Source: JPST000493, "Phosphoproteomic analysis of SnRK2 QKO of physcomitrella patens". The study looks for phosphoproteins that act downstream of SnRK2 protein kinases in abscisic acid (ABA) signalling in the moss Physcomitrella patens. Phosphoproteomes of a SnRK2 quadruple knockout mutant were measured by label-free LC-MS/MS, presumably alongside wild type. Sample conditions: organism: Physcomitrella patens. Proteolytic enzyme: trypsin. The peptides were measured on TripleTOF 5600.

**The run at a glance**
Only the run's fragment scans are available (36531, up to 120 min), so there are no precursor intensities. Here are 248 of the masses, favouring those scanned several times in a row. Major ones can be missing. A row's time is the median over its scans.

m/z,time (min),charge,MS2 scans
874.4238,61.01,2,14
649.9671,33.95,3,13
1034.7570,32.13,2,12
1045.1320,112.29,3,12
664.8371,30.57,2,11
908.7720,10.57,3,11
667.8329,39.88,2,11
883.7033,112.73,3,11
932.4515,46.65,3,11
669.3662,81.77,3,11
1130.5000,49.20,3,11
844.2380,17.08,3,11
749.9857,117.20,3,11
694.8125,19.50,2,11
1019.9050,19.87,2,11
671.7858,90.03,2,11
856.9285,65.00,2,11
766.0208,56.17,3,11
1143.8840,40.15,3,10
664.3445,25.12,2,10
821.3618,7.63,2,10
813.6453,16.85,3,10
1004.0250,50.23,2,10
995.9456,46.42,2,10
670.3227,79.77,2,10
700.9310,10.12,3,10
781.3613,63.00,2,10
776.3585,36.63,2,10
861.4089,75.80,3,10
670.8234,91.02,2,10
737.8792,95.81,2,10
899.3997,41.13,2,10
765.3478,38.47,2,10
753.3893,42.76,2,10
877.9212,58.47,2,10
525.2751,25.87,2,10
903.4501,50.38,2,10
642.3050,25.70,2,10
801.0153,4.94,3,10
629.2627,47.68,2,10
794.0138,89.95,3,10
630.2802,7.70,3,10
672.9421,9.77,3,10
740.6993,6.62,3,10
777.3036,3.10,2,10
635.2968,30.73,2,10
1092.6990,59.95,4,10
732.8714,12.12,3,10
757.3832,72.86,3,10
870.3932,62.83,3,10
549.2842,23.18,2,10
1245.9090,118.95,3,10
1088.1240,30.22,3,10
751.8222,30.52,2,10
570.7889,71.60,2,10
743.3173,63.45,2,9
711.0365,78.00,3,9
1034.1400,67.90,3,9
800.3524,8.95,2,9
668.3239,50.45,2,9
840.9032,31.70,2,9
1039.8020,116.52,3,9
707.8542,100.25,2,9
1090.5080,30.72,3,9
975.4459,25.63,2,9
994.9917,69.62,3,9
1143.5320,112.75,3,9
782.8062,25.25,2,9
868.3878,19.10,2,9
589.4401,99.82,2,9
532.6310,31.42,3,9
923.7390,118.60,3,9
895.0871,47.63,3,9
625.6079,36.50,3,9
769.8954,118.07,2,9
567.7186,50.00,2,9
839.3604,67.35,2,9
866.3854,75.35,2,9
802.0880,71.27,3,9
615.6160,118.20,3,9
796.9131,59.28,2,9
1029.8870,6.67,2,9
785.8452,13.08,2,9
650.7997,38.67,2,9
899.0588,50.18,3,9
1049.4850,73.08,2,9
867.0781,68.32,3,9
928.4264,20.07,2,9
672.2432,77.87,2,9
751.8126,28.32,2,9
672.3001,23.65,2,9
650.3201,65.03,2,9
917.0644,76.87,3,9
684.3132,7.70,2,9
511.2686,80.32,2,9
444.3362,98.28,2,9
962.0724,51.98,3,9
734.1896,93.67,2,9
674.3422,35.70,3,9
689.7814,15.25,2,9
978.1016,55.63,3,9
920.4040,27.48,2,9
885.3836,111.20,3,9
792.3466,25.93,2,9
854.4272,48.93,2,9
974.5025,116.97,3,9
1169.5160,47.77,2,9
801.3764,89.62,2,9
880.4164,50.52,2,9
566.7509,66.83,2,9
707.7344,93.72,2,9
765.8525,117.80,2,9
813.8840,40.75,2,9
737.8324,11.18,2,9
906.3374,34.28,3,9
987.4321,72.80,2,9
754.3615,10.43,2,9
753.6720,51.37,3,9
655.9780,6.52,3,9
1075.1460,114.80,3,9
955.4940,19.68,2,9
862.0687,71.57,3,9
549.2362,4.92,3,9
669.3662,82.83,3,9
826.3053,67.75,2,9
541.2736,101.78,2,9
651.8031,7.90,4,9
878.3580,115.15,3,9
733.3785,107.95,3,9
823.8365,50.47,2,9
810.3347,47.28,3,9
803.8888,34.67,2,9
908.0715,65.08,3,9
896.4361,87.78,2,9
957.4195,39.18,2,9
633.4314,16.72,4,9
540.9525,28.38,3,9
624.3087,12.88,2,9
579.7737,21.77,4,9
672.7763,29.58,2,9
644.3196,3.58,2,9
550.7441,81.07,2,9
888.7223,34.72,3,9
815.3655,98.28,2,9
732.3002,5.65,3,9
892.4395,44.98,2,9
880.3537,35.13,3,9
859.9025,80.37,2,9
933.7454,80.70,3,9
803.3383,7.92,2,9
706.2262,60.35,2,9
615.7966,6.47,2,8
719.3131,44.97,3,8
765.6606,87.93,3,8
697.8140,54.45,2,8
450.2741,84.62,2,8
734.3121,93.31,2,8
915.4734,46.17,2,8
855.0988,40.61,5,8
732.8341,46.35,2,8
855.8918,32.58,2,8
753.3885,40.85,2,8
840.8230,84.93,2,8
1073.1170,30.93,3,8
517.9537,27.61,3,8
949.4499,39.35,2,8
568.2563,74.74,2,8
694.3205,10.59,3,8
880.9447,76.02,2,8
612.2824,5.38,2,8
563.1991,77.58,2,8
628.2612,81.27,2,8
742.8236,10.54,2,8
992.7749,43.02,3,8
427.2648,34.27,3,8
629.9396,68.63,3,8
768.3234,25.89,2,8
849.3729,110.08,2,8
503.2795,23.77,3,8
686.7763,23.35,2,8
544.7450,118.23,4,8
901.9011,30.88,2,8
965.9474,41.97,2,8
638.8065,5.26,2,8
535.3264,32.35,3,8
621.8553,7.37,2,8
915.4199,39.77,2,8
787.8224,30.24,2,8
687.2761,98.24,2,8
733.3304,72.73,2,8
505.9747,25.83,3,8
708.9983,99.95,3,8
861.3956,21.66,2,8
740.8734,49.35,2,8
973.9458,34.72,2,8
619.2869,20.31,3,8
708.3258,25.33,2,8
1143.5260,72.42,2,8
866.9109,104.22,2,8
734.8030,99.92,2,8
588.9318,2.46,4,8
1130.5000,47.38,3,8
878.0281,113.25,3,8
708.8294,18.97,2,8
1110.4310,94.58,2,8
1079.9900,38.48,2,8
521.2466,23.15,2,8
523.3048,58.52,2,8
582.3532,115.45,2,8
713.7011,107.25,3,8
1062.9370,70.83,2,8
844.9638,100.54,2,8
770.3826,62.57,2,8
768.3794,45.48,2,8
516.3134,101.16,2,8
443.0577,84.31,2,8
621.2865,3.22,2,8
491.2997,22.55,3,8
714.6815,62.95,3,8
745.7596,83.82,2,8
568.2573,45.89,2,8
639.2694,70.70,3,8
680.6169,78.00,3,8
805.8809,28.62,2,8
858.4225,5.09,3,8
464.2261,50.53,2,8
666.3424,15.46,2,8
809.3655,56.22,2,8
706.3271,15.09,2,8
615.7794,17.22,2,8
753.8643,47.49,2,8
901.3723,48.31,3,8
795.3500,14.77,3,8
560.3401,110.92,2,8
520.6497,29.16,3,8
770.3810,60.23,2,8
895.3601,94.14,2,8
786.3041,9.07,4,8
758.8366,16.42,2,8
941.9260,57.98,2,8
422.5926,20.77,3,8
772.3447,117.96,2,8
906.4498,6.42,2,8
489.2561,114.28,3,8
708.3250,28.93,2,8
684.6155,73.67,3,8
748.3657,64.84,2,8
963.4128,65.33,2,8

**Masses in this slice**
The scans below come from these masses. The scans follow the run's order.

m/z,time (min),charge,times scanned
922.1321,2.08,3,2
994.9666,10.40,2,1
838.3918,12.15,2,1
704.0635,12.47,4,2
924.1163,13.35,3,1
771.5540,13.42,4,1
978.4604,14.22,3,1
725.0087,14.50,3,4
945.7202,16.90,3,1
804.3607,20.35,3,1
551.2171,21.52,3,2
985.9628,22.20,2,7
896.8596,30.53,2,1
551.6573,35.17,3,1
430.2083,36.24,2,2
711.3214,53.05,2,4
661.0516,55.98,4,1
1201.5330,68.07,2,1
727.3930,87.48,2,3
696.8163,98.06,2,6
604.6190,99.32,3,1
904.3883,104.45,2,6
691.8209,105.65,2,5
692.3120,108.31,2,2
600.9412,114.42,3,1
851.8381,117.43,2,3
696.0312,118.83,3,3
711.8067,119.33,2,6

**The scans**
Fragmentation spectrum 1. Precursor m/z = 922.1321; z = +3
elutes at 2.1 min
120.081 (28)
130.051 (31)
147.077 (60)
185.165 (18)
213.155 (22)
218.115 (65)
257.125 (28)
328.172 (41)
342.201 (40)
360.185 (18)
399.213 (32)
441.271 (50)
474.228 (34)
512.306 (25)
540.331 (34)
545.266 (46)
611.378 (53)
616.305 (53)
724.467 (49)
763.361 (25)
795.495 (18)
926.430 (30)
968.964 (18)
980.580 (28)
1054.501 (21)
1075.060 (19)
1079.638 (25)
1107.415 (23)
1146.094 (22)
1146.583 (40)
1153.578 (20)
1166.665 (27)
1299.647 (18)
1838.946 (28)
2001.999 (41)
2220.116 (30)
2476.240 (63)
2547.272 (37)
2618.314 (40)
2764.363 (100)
Peaks accounted for: y1 (147.077), y2 (218.115), y4 (360.185), y5 (474.228), y6 (545.266), y7 (616.305), y8 (763.361), y9 (926.430), b3 (342.201), b4 (441.271), b5 (540.331), b6 (611.378), b7 (724.467), b8 (795.495), b10 (980.580), b11 (1079.638), b12 (1166.665), b18 (1838.946), b19 (2001.999), b20^2+ (1075.060), b21 (2220.116), b22^2+ (1146.094), b24 (2476.240), b25 (2547.272), b26 (2618.314), y1-NH3 (130.051), y23-H2O^2+ (1153.578), a2 (185.165), precursor (2764.363), int ANA (257.125), Imm-F (120.081)
Peptide: LVEVVAIANAVSGNKDEEYFAANAAAQ
Assignment confidence: very high, 99%

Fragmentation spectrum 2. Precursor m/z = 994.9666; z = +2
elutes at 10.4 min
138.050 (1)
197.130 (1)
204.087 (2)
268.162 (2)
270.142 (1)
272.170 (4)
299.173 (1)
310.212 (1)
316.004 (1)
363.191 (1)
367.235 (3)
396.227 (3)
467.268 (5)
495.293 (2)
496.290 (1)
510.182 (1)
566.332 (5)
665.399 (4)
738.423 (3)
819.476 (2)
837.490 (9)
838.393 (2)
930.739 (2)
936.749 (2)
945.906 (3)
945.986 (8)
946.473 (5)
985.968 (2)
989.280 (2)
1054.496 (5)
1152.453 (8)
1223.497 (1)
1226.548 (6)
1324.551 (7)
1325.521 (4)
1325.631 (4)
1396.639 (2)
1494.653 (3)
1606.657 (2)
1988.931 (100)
Peaks accounted for: y2 (272.170), y10 (1152.453), y11 (1223.497), y12 (1324.551), y14 (1494.653), b2 (197.130), b3 (268.162), b4 (367.235), b5 (495.293), b6 (566.332), b7 (665.399), b9 (837.490), y10-H3PO4 (1054.496), y12-H3PO4 (1226.548), y13-H3PO4 (1325.631), b9-H2O (819.476), precursor-H3PO4^2+ (945.986), precursor-H2O^2+ (985.968), precursor (1988.931), int AVQ (299.173), int PAVQ (396.227)
Peptide: VPAVQAVTAPTAEDEAS(ph)PR
Assignment confidence: high, 95%

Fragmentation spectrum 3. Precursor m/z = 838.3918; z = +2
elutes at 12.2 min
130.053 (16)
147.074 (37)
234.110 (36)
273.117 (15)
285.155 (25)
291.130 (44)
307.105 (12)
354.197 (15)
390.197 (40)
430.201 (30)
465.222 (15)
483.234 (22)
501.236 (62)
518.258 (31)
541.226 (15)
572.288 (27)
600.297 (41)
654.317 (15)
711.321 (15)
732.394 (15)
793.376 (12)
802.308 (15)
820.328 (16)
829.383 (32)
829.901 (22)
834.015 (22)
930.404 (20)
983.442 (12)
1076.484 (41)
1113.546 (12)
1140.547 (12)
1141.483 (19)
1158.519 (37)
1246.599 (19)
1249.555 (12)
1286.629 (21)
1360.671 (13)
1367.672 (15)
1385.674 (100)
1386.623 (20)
Peaks accounted for: y1 (147.074), y2 (234.110), y3 (291.130), y4 (390.197), y5 (518.258), y7 (732.394), y10 (1076.484), y12 (1246.599), b4 (430.201), b5 (501.236), b6 (600.297), b11 (1158.519), b13 (1385.674), y3-H2O (273.117), b11-NH3 (1141.483), precursor-H2O^2+ (829.383), int VNA (285.155)
Peptide: SEVNAVDDNTLQVGSQ
Assignment confidence: very high, 99%

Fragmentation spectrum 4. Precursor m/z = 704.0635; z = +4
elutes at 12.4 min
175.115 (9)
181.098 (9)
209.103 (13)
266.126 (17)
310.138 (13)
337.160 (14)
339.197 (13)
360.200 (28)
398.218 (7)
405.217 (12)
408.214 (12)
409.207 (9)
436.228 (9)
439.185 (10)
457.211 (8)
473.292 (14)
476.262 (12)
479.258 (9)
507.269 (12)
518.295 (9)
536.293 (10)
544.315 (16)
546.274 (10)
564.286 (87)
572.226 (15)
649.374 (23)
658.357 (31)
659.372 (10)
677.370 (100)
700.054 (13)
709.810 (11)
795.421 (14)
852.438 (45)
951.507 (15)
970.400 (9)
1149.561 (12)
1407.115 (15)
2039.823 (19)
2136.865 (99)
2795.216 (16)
Peaks accounted for: y4 (360.200), y5 (473.292), y6 (544.315), y7 (658.357), y8 (795.421), y8^2+ (398.218), y9 (852.438), y10 (951.507), y10^2+ (476.262), y14^2+ (709.810), y19 (2039.823), y20 (2136.865), b2 (209.103), b3 (266.126), b4 (337.160), b6 (507.269), b7 (564.286), b8 (677.370), y12-H3PO4 (1149.561), b7-H2O (546.274), b8-H2O (659.372), a7 (536.293), a8 (649.374), precursor^2+ (1407.115), int HNAL (436.228)
Peptide: AHGAAVGLPTEEDM(ox)GNS(ph)EVGHNALGAGR
Assignment confidence: high, 95%

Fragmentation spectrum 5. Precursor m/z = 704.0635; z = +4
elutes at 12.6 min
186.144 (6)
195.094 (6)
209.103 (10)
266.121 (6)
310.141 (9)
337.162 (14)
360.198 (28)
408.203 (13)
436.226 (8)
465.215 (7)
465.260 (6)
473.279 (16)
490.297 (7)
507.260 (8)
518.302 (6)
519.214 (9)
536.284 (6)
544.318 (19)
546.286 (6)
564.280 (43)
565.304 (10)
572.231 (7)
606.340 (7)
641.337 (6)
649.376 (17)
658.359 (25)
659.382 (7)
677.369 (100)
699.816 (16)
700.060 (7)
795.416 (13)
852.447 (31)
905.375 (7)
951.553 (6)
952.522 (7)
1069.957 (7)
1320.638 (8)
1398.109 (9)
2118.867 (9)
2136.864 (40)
The same precursor as scan 4 and at about the same time. Shared peaks include scan 4's b8, y4, y5, y6, y7, y8, y9 and y20.
Peaks accounted for: y4 (360.198), y5 (473.279), y6 (544.318), y7 (658.359), y8 (795.416), y9 (852.447), y17^2+ (905.375), y20 (2136.864), b2 (209.103), b3 (266.121), b4 (337.162), b5 (408.203), b6 (507.260), b7 (564.280), b8 (677.369), y7-NH3 (641.337), y14-H3PO4 (1320.638), y20-H2O (2118.867), b7-H2O (546.286), a8 (649.376), precursor-NH3^4+ (699.816), int HNAL (436.226)
Peptide: AHGAAVGLPTEEDM(ox)GNS(ph)EVGHNALGAGR
Assignment confidence: high, 95%
Not ruled out: AHGAAVGLPT(ph)EEDM(ox)GNSEVGHNALGAGR (very low, 5%)

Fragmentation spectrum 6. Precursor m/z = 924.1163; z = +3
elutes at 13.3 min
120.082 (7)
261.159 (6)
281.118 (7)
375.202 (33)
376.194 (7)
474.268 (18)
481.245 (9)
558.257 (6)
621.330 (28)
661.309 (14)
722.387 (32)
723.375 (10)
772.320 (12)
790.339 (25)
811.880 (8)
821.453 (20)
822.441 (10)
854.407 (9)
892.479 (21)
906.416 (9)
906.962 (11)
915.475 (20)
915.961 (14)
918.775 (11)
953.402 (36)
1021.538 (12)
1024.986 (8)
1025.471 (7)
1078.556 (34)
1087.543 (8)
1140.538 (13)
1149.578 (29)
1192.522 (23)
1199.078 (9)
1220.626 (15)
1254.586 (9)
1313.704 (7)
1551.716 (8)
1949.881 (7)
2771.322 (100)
Peaks accounted for: y2 (261.159), y3 (375.202), y4 (474.268), y5 (621.330), y6 (722.387), y7 (821.453), y8 (892.479), y9 (1021.538), y10 (1078.556), y11 (1149.578), y12 (1220.626), b9 (790.339), b10 (953.402), b21 (1949.881), b9-H2O (772.320), int LGFY (481.245), Imm-F (120.082)
Peptide: GADDGGLGFYPSNVTVAAGEAVTFVNNK
Assignment confidence: high, 90%

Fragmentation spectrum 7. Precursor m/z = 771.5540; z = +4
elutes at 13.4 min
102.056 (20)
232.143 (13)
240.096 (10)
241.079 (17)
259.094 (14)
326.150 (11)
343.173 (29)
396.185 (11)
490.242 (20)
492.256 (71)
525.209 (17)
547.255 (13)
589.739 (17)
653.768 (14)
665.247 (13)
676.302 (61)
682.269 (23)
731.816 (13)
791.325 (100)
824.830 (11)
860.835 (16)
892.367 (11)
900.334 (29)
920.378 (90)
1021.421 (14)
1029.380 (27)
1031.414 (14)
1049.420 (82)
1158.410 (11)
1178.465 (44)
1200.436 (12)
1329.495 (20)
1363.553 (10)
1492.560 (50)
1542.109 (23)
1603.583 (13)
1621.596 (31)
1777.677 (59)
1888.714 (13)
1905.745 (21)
Peaks accounted for: y2 (232.143), y4 (492.256), y5 (900.334), y6 (1029.380), y7 (1158.410), y9 (1329.495), y9^2+ (665.247), y10 (1492.560), y11 (1621.596), y12^2+ (860.835), y13 (1777.677), y14 (1905.745), b3 (343.173), b4 (490.242), b5 (547.255), b6 (676.302), b7 (791.325), b8 (920.378), b9 (1049.420), b9^2+ (525.209), b10 (1178.465), b10^2+ (589.739), b11^2+ (653.768), b12 (1363.553), b12^2+ (682.269), b13^2+ (731.816), y11-H2O (1603.583), y14-NH3 (1888.714), b3-NH3 (326.150), b9-H2O (1031.414), a9 (1021.421), precursor^2+ (1542.109), int EE (259.094), Imm-E (102.056)
Peptide: RADFGEDEEEQGVEYGNEEC(gsh)PYGR
Assignment confidence: high, 90%

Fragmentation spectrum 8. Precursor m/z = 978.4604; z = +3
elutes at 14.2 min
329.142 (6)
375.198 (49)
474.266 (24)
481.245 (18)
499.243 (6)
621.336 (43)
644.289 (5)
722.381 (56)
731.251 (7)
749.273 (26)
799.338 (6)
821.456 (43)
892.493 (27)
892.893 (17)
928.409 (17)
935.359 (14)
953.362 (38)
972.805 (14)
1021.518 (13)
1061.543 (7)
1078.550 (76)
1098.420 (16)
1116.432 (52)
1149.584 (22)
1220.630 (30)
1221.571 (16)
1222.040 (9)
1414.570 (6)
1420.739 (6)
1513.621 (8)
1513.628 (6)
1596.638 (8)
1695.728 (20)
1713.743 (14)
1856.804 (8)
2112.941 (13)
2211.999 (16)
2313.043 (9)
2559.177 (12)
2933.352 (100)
Compared with scan 6, this peptide measures about 163.03 Da heavier. Recurring here: that scan's y5, y6, y7, y8, y9, y10, y11 and y12. Moved by the same mass: scan 6's b9 to 953.362 (b10 here), b10 to 1116.432 (b11 here), b21 to 2112.941 (b22 here).
Peaks accounted for: y3 (375.198), y4 (474.266), y5 (621.336), y6 (722.381), y7 (821.456), y8 (892.493), y9 (1021.518), y10 (1078.550), y11 (1149.584), y12 (1220.630), y14 (1420.739), b8 (749.273), b10 (953.362), b11 (1116.432), b14 (1414.570), b15 (1513.628), b17 (1713.743), b22 (2112.941), b23 (2211.999), b24 (2313.043), b26 (2559.177), y10-NH3 (1061.543), b10-H2O (935.359), b11-H2O (1098.420), b16-H2O (1596.638), b17-H2O (1695.728), precursor (2933.352), int LGFY (481.245)
Peptide: M(diox)GADDGGLGFYPSNVTVAAGEAVTFVNNK
Assignment confidence: high, 85%
Not ruled out: another sequence or form (very low, 15%)

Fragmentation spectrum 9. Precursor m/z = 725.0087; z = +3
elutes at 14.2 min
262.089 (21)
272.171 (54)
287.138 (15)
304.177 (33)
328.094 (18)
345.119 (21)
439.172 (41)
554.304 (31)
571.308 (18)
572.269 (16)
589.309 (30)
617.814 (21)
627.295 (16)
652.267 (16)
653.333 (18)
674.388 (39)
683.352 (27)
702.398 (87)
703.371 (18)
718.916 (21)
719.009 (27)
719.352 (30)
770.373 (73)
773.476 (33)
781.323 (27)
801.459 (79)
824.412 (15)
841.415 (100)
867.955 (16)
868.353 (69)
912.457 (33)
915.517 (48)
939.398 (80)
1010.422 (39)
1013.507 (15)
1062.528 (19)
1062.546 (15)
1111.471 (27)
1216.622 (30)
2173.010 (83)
Peaks accounted for: y7 (703.371), y9 (915.517), y10 (1062.546), y11^2+ (589.309), y12^2+ (653.333), b7 (781.323), b8 (868.353), b10 (1111.471), b8-H3PO4 (770.373), b10-H3PO4 (1013.507), precursor-H2O^3+ (719.009), precursor (2173.010)
Peptide: DEALS(ph)GKSKDM(ox)IVGSDGVLR
Assignment confidence: very low, 25%
Not ruled out: another sequence or form (moderate, 75%)

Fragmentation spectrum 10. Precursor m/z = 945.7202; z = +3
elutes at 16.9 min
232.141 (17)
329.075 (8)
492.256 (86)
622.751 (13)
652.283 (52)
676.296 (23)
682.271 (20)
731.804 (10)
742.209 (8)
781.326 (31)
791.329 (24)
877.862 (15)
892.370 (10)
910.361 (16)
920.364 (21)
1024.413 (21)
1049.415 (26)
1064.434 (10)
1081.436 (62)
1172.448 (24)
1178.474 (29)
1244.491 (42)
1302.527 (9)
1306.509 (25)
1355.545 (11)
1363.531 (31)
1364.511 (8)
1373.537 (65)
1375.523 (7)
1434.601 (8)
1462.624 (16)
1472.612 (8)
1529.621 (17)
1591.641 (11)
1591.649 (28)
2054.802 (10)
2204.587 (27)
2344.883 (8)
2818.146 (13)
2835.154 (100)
Compared with scan 7, the neutral mass is about 248.05 Da lighter. Recurring here: that scan's b8, b9, b10, b12, b12^2+, b13^2+, y2 and y4. Shifted by that mass: scan 7's y5 to 652.283, y6 to 781.326, y7 to 910.361, y9 to 1081.436, y10 to 1244.491.
Peaks accounted for: y2 (232.141), y4 (492.256), y5 (652.283), y6 (781.326), y7 (910.361), y8 (1024.413), y9 (1081.436), y10 (1244.491), y10^2+ (622.751), y11 (1373.537), y12 (1472.612), y13 (1529.621), b6 (676.296), b7 (791.329), b8 (920.364), b9 (1049.415), b10 (1178.474), b11 (1306.509), b12 (1363.531), b12^2+ (682.271), b13 (1462.624), b13^2+ (731.804), b14 (1591.649), b15^2+ (877.862), b18 (2054.802), b20^2+ (1172.448), b22^2+ (1302.527), y7-H2O (892.370), y11-H2O (1355.545), a13 (1434.601)
Peptide: RADFGEDEEEQGVEYGNEEC(cam)PYGR
Assignment confidence: very high, 99%

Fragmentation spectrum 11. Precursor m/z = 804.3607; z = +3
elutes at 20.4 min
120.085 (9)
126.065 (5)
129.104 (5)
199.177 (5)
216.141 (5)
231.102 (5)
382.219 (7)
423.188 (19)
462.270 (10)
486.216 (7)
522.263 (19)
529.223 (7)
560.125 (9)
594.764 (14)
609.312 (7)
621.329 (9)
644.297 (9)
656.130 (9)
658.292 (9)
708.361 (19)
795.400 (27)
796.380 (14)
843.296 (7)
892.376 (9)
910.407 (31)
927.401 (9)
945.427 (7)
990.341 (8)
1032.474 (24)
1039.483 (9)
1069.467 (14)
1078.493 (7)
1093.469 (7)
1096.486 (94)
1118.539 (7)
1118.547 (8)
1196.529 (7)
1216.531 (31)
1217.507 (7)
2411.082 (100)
Peaks accounted for: y3 (423.188), y5 (621.329), y6 (708.361), y7 (795.400), y8 (910.407), y10 (1096.486), b4 (522.263), b11 (1069.467), b12 (1216.531), b13^2+ (658.292), b19^2+ (945.427), y1-H2O (129.104), y10-H2O (1078.493), b12-H3PO4 (1118.547), b13-H3PO4^2+ (609.312), a2 (199.177), precursor (2411.082)
Peptide: LLS(ph)KGSGSSDGFVGEDSSVVM(ox)EK
Assignment confidence: very low, 25%
Not ruled out: LLSKGS(ph)GSSDGFVGEDSSVVM(ox)EK (very low, 20%); LLSKGSGSS(ph)DGFVGEDSSVVM(ox)EK (very low, 20%); LLSKGSGS(ph)SDGFVGEDSSVVM(ox)EK (very low, 20%)

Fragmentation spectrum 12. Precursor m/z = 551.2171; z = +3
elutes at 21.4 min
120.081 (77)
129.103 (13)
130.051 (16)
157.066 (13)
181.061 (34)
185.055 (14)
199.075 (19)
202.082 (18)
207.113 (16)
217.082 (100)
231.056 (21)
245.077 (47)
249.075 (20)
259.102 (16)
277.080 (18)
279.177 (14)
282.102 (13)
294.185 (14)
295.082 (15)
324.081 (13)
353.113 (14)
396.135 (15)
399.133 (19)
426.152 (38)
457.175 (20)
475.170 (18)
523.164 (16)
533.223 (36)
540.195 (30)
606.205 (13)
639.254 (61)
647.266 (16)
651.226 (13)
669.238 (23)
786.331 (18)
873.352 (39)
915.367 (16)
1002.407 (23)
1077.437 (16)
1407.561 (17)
Peaks accounted for: y3 (669.238), y5 (915.367), y6 (1002.407), y9^2+ (647.266), y10 (1407.561), b2 (245.077), y1-H2O (129.103), y3-H2O (651.226), a2 (217.082), int NSG (259.102), Imm-F (120.081)
Peptide: DENSGFSFVNC(gsh)K
Assignment confidence: low, 40%
Not ruled out: another sequence or form (low, 60%)

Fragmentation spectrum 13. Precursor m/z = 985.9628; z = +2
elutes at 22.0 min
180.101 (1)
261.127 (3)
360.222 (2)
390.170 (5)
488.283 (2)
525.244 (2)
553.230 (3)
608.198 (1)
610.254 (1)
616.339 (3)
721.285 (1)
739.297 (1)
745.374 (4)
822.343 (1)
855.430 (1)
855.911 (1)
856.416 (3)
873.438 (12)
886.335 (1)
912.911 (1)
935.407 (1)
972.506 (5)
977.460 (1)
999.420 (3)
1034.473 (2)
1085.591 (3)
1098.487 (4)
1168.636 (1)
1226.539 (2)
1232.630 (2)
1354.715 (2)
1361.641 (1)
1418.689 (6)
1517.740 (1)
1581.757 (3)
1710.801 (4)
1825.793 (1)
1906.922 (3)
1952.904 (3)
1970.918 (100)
Peaks accounted for: y3 (360.222), y4 (488.283), y5 (616.339), y6 (745.374), y7 (873.438), y8 (972.506), y9 (1085.591), y10 (1232.630), y12 (1418.689), y13 (1581.757), y14 (1710.801), y14^2+ (855.911), b2 (261.127), b3 (390.170), b4 (553.230), b5 (610.254), b6 (739.297), b7 (886.335), b8 (999.420), b9 (1098.487), b10 (1226.539), y7-H2O (855.430), y7-NH3 (856.416), y10-CH4SO (1168.636), b6-H2O (721.285), precursor-NH3^2+ (977.460), precursor (1970.918)
Peptide: LM(ox)EYGEM(ox)LVQEQQNVK
Assignment confidence: very high, 99%

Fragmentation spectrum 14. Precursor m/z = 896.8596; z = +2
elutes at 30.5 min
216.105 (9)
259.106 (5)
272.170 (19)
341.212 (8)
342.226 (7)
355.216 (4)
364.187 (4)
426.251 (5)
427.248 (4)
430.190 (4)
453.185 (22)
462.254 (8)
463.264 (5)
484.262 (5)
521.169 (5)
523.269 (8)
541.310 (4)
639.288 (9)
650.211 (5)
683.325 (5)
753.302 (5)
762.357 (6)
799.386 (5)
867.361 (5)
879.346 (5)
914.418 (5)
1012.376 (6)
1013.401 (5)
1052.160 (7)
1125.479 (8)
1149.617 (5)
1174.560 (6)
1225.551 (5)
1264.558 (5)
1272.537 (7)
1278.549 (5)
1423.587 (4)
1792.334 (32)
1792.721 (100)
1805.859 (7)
Peaks accounted for: y2 (272.170), y3 (453.185), y5 (639.288), y9 (1125.479), y10 (1272.537), b5 (521.169), y5-H3PO4 (541.310), y7-H3PO4 (799.386), y7-H2O (879.346), y8-H3PO4 (914.418), y10-H3PO4 (1174.560), b6-H2O (650.211), b13-H3PO4 (1423.587)
Peptide: GNM(ox)SDFLDEESVT(ph)PR
Assignment confidence: very high, 98%

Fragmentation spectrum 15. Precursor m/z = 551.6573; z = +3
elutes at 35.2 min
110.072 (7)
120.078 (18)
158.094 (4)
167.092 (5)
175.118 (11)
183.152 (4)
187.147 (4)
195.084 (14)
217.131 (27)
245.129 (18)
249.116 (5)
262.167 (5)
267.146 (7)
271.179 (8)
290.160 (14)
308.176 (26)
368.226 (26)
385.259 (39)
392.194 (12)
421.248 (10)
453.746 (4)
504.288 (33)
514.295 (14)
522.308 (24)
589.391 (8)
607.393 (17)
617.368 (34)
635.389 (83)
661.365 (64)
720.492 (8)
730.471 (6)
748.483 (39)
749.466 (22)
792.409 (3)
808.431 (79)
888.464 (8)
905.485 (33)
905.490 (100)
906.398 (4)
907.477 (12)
Peaks accounted for: y1 (175.118), y3 (385.259), y4 (514.295), y5 (661.365), y6 (808.431), y7 (905.490), b3 (308.176), b4 (421.248), b5 (522.308), b6 (635.389), b7 (748.483), y1-NH3 (158.094), y2-NH3 (271.179), y3-NH3 (368.226), y7-NH3 (888.464), b3-H2O (290.160), b5-H2O (504.288), b6-H2O (617.368), b7-H2O (730.471), a2 (167.092), a6 (607.393), int PF (245.129), Imm-H (110.072), Imm-F (120.078)
Peptide: HGLLTLIPFFEPIR
Assignment confidence: very high, 99%

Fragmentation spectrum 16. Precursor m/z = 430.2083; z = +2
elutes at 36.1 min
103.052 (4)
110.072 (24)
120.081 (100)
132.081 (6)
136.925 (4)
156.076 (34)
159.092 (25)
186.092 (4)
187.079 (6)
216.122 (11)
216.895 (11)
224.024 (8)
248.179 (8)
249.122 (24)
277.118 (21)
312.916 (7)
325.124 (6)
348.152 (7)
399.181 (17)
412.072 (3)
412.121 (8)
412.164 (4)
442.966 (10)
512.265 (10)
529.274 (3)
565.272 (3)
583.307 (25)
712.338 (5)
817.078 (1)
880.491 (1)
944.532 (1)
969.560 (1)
Peaks accounted for: y1 (156.076), y3 (399.181), y4 (512.265), y5 (583.307), y6 (712.338), b2 (277.118), b3 (348.152), a2 (249.122), Imm-H (110.072), Imm-F (120.081), Imm-W (159.092)
Peptide: FEALGWH
Assignment confidence: very high, 98%

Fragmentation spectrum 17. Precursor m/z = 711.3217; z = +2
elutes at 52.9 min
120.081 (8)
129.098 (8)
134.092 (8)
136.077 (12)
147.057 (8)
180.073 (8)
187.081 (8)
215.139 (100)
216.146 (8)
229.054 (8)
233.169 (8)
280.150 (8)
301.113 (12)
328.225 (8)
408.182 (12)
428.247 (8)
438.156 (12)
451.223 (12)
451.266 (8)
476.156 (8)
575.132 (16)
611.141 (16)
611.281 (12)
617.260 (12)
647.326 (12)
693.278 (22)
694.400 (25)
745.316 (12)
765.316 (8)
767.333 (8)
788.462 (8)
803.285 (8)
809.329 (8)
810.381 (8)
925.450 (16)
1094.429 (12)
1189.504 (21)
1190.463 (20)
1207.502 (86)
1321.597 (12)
Peaks accounted for: y2 (215.139), y3 (328.225), b3 (301.113), b7 (809.329), b10 (1094.429), b11 (1207.502), b7-CH4SO (745.316), b11-H2O (1189.504), b11-NH3 (1190.463), Imm-F (120.081)
Peptide: EGNFDM(ox)VGNNIPV
Assignment confidence: low, 60%
Not ruled out: another sequence or form (low, 40%)

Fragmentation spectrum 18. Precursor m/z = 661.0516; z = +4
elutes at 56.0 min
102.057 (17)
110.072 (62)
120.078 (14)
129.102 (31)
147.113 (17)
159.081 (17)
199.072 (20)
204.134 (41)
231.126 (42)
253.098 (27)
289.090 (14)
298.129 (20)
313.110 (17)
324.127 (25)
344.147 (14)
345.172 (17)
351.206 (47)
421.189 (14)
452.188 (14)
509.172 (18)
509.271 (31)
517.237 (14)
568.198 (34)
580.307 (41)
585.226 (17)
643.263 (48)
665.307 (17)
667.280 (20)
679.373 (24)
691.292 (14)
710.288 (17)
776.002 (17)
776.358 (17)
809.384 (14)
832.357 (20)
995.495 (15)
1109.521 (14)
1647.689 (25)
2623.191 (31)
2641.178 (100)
Peaks accounted for: y1 (147.113), y2 (204.134), y3 (351.206), y5 (509.271), y6 (580.307), y7 (679.373), y11 (1109.521), y23^3+ (776.002), b16 (1647.689), b25^3+ (832.357), y1-H2O (129.102), b2-H2O (199.072), a1 (102.057), precursor (2641.178), int AHD (324.127), int EDV (344.147), int HEAN (452.188), Imm-H (110.072), Imm-F (120.078)
Peptide: ESVDDGKHEANAAAHDAEDVASAFGK
Assignment confidence: high, 90%

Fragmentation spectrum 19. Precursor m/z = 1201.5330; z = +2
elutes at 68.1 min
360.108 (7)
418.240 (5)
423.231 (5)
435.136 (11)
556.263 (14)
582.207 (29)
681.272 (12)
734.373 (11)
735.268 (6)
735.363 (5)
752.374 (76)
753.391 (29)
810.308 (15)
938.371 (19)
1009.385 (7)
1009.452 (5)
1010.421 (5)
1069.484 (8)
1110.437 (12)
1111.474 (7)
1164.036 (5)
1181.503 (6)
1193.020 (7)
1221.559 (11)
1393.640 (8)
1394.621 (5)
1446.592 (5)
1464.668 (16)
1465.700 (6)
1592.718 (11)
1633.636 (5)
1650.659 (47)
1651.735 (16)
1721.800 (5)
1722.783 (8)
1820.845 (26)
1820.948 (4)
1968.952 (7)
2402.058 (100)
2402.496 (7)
Peaks accounted for: y4 (435.136), y5 (582.207), y6 (681.272), y7 (810.308), y8 (938.371), y10 (1110.437), y11 (1181.503), y15 (1650.659), b5 (556.263), b7 (752.374), b11 (1221.559), b13 (1393.640), b14 (1464.668), b15 (1592.718), b16 (1721.800), b17 (1820.845), y15-NH3 (1633.636), b7-H2O (734.373), precursor-NH3^2+ (1193.020)
Peptide: EVTPEPVPENEATAQEVFDDEG
Assignment confidence: high, 90%

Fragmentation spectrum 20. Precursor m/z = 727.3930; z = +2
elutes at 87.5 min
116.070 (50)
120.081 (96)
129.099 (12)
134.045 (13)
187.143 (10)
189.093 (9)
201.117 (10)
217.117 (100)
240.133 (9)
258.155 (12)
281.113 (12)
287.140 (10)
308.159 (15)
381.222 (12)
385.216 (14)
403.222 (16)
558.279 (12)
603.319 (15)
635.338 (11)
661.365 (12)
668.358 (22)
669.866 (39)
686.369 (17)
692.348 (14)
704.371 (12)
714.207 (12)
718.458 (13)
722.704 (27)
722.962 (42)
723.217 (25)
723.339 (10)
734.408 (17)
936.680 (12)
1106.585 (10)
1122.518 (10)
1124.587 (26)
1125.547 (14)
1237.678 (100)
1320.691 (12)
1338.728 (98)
Peaks accounted for: y1 (116.070), y2 (217.117), b4 (403.222), b7 (704.371), b10 (1124.587), b11 (1237.678), b12 (1338.728), b12^2+ (669.866), b4-H2O (385.216), b7-H2O (686.369), b10-H2O (1106.585), b12-H2O (1320.691), b12-NH3^2+ (661.365)
Peptide: STLTTTVEKYITP
Assignment confidence: high, 90%

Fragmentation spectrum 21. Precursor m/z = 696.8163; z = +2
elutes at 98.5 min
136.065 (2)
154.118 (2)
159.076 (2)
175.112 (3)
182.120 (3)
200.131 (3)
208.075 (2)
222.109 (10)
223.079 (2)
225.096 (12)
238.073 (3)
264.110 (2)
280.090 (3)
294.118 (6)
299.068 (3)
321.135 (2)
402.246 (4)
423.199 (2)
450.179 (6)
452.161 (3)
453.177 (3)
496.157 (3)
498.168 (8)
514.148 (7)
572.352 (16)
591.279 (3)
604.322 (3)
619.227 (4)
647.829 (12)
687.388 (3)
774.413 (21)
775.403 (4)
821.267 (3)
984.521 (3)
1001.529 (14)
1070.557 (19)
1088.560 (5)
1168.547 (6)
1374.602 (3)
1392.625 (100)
Peaks accounted for: y3 (402.246), y5 (572.352), y6 (687.388), y7 (774.413), y9 (1001.529), y10 (1168.547), b2 (225.096), b5 (619.227), b7 (821.267), y9-NH3 (984.521), y10-H3PO4 (1070.557), y11-H3PO4^2+ (604.322), b3-H3PO4 (294.118), precursor-H3PO4^2+ (647.829), precursor (1392.625)
Peptide: SHS(ph)NISDGIQVR
Assignment confidence: very high, 99%

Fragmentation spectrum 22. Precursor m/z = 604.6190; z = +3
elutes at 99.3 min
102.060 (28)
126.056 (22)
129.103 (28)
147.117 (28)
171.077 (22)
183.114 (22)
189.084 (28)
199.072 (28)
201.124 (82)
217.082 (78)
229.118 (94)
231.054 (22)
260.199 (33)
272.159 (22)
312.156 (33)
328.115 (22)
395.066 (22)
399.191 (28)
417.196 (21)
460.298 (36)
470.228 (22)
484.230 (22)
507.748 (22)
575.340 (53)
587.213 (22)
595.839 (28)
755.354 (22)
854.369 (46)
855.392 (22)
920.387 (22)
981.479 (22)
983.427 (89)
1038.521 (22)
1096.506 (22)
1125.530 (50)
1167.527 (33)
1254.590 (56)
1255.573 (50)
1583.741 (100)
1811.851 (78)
Peaks accounted for: y1 (147.117), y2 (260.199), y5 (575.340), y6 (983.427), y7 (1096.506), y8 (1167.527), y9 (1254.590), y12 (1583.741), b2 (229.118), y1-H2O (129.103), a2 (201.124), precursor (1811.851)
Peptide: VESELSAIC(gsh)DSILK
Assignment confidence: high, 90%

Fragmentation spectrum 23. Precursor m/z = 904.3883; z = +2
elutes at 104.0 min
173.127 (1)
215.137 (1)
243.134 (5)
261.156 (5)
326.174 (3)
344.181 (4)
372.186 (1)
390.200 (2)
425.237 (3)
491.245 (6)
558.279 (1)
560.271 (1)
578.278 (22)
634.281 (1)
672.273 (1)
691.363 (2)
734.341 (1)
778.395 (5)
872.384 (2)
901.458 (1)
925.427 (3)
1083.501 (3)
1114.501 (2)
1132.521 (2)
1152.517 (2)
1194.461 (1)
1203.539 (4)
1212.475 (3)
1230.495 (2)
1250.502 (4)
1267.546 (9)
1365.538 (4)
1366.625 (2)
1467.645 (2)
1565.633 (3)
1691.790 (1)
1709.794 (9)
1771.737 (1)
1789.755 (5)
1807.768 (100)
Peaks accounted for: y2 (261.156), y3 (390.200), y4 (491.245), y5 (578.278), y6 (691.363), y7 (778.395), y8 (925.427), y10 (1083.501), y11 (1250.502), y12 (1365.538), y14 (1565.633), b2 (243.134), b3 (344.181), b5 (558.279), b11 (1230.495), y3-H2O (372.186), y5-H2O (560.271), y11-H3PO4 (1152.517), y12-H3PO4 (1267.546), y12-H3PO4^2+ (634.281), y13-H3PO4 (1366.625), y14-H3PO4 (1467.645), y14-H3PO4^2+ (734.341), b3-H2O (326.174), b4-H2O (425.237), b11-H3PO4 (1132.521), b11-H2O (1212.475), a2 (215.137), precursor-CH4SO^2+ (872.384), precursor (1807.768)
Peptide: LETVDS(ph)GTM(ox)SISTENK
Assignment confidence: very high, 98%

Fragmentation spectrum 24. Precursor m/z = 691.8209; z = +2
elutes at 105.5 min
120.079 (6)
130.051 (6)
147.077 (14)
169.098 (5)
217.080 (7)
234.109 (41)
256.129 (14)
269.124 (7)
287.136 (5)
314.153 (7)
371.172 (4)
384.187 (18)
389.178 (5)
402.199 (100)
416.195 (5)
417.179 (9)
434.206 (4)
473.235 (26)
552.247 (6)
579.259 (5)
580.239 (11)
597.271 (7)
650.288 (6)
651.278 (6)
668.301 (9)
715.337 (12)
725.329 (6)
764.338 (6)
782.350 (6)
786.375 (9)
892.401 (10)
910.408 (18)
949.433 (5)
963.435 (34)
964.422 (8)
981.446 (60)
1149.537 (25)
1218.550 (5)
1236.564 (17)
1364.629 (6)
Peaks accounted for: y1 (147.077), y2 (234.109), y4 (402.199), y5 (473.235), y8 (715.337), y9 (786.375), y10 (949.433), b3 (287.136), b4 (434.206), b5 (597.271), b6 (668.301), b7 (725.329), b8 (782.350), b9 (910.408), b10 (981.446), b12 (1149.537), b13 (1236.564), y1-NH3 (130.051), y2-NH3 (217.080), y4-H2O (384.187), b3-H2O (269.124), b4-H2O (416.195), b4-NH3 (417.179), b5-H2O (579.259), b5-NH3 (580.239), b6-H2O (650.288), b6-NH3 (651.278), b8-H2O (764.338), b9-H2O (892.401), b10-H2O (963.435), b10-NH3 (964.422), b13-H2O (1218.550), int AP (169.098), int PAS (256.129), Imm-F (120.079)
Peptide: QGTFYAGGQAPASQ
Assignment confidence: very high, 99%

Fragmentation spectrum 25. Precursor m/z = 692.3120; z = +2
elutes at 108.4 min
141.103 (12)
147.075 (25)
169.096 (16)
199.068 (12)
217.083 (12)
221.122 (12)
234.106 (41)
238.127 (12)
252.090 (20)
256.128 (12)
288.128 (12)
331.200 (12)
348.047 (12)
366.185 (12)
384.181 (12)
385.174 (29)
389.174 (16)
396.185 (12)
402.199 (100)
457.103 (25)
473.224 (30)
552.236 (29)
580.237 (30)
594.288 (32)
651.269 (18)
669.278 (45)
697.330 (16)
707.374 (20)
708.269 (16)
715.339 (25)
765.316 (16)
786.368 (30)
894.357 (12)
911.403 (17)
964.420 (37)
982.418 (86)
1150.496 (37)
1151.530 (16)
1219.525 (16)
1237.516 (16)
Against scan 24, the neutral mass is about 0.98 Da heavier. Shared peaks include scan 24's y1, y2, y4, y5, y8 and y9. Moved by the same mass: that scan's b6 to 669.278, b9 to 911.403, b10 to 982.418, b12 to 1150.496.
Peaks accounted for: y1 (147.075), y2 (234.106), y4 (402.199), y5 (473.224), y8 (715.339), y9 (786.368), b6 (669.278), b9 (911.403), b10 (982.418), b12 (1150.496), b13 (1237.516), y2-NH3 (217.083), y4-H2O (384.181), y4-NH3 (385.174), y8-H2O (697.330), b5-H2O (580.237), b6-H2O (651.269), b8-H2O (765.316), b9-NH3 (894.357), b10-H2O (964.420), b13-H2O (1219.525), int AP-CO (141.103), int AP (169.096), int PAS (256.128)
Peptide: Q(deam)GTFYAGGQAPASQ
Assignment confidence: high, 85%
Not ruled out: another sequence or form (very low, 15%)

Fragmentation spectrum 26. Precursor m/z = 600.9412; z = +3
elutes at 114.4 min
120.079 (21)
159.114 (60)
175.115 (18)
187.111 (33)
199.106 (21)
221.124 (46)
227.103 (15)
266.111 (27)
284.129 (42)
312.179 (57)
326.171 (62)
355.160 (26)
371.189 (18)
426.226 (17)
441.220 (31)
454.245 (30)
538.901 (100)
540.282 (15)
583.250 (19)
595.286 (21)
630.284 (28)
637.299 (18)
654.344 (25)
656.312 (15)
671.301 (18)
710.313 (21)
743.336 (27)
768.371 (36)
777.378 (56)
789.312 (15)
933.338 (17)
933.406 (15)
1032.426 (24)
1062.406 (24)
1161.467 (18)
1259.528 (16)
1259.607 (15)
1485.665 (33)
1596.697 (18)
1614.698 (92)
Peaks accounted for: y2 (312.179), y3 (441.220), y4 (540.282), y5 (654.344), y6 (1062.406), y7 (1161.467), y12 (1614.698), y12^3+ (538.901), b2 (187.111), y5-NH3 (637.299), y12-H2O (1596.697), a2 (159.114), int VPE (326.171), int PEGA (355.160)
Peptide: SVPEGAVVC(gsh)NVEHR
Assignment confidence: high, 85%
Not ruled out: another sequence or form (very low, 15%)

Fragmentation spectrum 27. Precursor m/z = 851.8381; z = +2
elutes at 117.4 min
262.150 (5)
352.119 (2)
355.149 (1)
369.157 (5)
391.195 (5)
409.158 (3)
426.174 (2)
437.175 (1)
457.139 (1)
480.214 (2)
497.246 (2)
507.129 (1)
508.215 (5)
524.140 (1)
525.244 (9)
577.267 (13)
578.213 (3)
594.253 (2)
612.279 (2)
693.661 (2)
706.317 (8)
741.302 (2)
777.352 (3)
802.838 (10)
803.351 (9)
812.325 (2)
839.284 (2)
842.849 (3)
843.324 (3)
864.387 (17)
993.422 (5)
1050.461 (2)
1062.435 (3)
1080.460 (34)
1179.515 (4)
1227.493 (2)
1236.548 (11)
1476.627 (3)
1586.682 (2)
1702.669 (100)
Peaks accounted for: y2 (262.150), y3 (391.195), y4 (577.267), y5 (706.317), y6 (777.352), y7 (864.387), y8 (993.422), y9 (1080.460), y10 (1179.515), y11 (1236.548), b6 (524.140), b9 (839.284), y9-H2O (1062.435), y14-H3PO4 (1476.627), b5-H3PO4 (369.157), b6-H3PO4 (426.174), b6-NH3 (507.129), b7-H3PO4 (525.244), b8-H3PO4 (612.279), b9-H3PO4 (741.302), precursor-H3PO4^2+ (802.838), precursor-H2O^2+ (842.849), precursor-NH3^2+ (843.324), precursor (1702.669)
Peptide: AGS(ph)GNGVSESAEWESR
Assignment confidence: very high, 99%

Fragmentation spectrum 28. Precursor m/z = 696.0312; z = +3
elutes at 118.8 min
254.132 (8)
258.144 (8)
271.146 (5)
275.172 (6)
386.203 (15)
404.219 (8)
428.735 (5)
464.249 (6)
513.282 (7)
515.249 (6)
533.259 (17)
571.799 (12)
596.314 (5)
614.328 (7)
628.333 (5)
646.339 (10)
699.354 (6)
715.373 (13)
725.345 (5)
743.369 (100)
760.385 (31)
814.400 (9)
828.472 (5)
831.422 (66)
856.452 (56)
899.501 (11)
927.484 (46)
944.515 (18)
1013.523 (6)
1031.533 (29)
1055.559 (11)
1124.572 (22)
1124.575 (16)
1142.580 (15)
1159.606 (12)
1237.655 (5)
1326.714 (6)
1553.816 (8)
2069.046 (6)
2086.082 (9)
Peaks accounted for: y2 (275.172), y3 (404.219), y4 (533.259), y5 (646.339), y6 (760.385), y7 (831.422), y8 (944.515), y9 (1031.533), y10 (1159.606), b4 (513.282), b5 (614.328), b6 (743.369), b7 (856.452), b7^2+ (428.735), b8 (927.484), b8^2+ (464.249), b9 (1055.559), b10 (1142.580), b10^2+ (571.799), b11^2+ (628.333), b12 (1326.714), b14 (1553.816), y2-NH3 (258.144), y3-H2O (386.203), y4-H2O (515.249), y7-NH3 (814.400), y9-H2O (1013.523), b5-H2O (596.314), b6-H2O (725.345), b10-H2O (1124.572), b11-H2O (1237.655), a6 (715.373), a8 (899.501), precursor (2086.082)
Peptide: NRIETELAQSLANLEEQK
Assignment confidence: very high, 99%

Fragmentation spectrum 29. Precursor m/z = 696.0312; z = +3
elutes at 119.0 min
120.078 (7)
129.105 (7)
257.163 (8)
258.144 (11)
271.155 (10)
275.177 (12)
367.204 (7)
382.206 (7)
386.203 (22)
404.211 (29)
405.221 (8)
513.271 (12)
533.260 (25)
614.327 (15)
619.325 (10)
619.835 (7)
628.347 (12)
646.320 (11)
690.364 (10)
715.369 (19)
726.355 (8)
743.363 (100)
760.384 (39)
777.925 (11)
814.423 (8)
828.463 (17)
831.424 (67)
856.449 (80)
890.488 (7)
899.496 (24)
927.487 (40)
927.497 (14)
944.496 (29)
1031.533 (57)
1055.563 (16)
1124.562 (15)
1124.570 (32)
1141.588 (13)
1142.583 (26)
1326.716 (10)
Same precursor as scan 28 and at about the same time. The peaks in common include scan 28's b12, y2, y3, y4, y6, y7, y8 and y9.
Peaks accounted for: y2 (275.177), y3 (404.211), y4 (533.260), y6 (760.384), y7 (831.424), y8 (944.496), y9 (1031.533), b2 (271.155), b4 (513.271), b5 (614.327), b6 (743.363), b7 (856.449), b8 (927.487), b9 (1055.563), b10 (1142.583), b11^2+ (628.347), b12 (1326.716), y2-H2O (257.163), y2-NH3 (258.144), y3-H2O (386.203), y10-H2O (1141.588), b3-NH3 (367.204), b6-NH3 (726.355), b10-H2O (1124.570), b11-H2O^2+ (619.325), a7 (828.463), a8 (899.496), precursor-NH3^3+ (690.364)
Peptide: NRIETELAQSLANLEEQK
Assignment confidence: very high, 99%

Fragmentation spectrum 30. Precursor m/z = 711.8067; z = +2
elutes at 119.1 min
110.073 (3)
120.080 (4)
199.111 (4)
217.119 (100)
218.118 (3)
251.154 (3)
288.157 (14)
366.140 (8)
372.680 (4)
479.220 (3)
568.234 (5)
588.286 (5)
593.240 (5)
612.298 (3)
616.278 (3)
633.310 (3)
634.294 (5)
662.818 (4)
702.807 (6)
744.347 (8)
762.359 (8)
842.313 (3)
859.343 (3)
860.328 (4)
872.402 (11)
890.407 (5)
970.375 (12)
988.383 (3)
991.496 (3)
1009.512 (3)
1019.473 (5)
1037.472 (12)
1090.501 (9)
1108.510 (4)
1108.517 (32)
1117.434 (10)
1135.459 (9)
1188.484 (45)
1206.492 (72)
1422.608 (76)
Peaks accounted for: y2 (217.119), y3 (288.157), b7 (860.328), b8 (988.383), b9 (1135.459), b9^2+ (568.234), b10 (1206.492), y2-H2O (199.111), b6-H3PO4 (634.294), b7-H3PO4 (762.359), b7-H2O (842.313), b8-H3PO4 (890.407), b8-H2O (970.375), b9-H3PO4 (1037.472), b9-H2O (1117.434), b10-H3PO4 (1108.517), b10-H2O (1188.484), precursor-H3PO4^2+ (662.818), precursor-H2O^2+ (702.807), precursor (1422.608), Imm-H (110.073), Imm-F (120.080)
Peptide: EGS(ph)QLHQQFAPT
Assignment confidence: high, 90%

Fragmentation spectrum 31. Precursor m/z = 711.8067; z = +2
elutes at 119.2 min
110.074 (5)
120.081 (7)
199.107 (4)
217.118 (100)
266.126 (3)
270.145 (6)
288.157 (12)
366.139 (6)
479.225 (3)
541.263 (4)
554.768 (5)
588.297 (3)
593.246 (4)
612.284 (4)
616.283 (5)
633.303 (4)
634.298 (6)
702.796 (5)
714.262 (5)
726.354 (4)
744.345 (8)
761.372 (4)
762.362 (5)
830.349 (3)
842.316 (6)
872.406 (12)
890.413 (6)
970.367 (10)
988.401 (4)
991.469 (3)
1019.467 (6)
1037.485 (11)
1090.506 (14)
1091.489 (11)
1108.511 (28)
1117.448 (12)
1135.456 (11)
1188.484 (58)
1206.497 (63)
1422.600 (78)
Same precursor as scan 30 and at about the same time. Recurring here: that scan's b8, b9, b10, y2 and y3.
Peaks accounted for: y2 (217.118), y3 (288.157), b8 (988.401), b9 (1135.456), b10 (1206.497), y2-H2O (199.107), y3-H2O (270.145), b6-H3PO4 (634.298), b6-H2O (714.262), b7-H3PO4 (762.362), b7-H2O (842.316), b8-H3PO4 (890.413), b8-H2O (970.367), b9-H3PO4 (1037.485), b9-H2O (1117.448), b10-H3PO4 (1108.511), b10-H2O (1188.484), b10-H3PO4^2+ (554.768), precursor-H2O^2+ (702.796), precursor (1422.600), int HQ (266.126), Imm-H (110.074), Imm-F (120.081)
Peptide: EGS(ph)QLHQQFAPT
Assignment confidence: high, 90%

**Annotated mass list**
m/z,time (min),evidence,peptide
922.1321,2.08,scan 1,LVEVVAIANAVSGNKDEEYFAANAAAQ
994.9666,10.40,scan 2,VPAVQAVTAPTAEDEAS(ph)PR
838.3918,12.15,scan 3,SEVNAVDDNTLQVGSQ
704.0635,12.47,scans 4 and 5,AHGAAVGLPTEEDM(ox)GNS(ph)EVGHNALGAGR
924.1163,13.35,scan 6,GADDGGLGFYPSNVTVAAGEAVTFVNNK
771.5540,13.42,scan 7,RADFGEDEEEQGVEYGNEEC(gsh)PYGR
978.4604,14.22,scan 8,M(diox)GADDGGLGFYPSNVTVAAGEAVTFVNNK
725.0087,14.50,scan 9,DEALS(ph)GKSKDM(ox)IVGSDGVLR (only a guess)
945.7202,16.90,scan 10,RADFGEDEEEQGVEYGNEEC(cam)PYGR
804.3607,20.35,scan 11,LLS(ph)KGSGSSDGFVGEDSSVVM(ox)EK (site uncertain)
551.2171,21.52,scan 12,DENSGFSFVNC(gsh)K (only a guess)
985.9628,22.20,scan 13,LM(ox)EYGEM(ox)LVQEQQNVK
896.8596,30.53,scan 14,GNM(ox)SDFLDEESVT(ph)PR
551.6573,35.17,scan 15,HGLLTLIPFFEPIR
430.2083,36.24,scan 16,FEALGWH
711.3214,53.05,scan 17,EGNFDM(ox)VGNNIPV (uncertain)
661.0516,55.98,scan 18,ESVDDGKHEANAAAHDAEDVASAFGK
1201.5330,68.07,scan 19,EVTPEPVPENEATAQEVFDDEG
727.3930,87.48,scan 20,STLTTTVEKYITP
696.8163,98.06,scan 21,SHS(ph)NISDGIQVR
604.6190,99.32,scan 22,VESELSAIC(gsh)DSILK
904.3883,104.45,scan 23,LETVDS(ph)GTM(ox)SISTENK
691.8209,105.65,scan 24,QGTFYAGGQAPASQ
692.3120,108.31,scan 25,Q(deam)GTFYAGGQAPASQ
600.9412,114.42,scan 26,SVPEGAVVC(gsh)NVEHR
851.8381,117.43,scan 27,AGS(ph)GNGVSESAEWESR
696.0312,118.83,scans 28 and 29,NRIETELAQSLANLEEQK
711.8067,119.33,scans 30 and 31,EGS(ph)QLHQQFAPT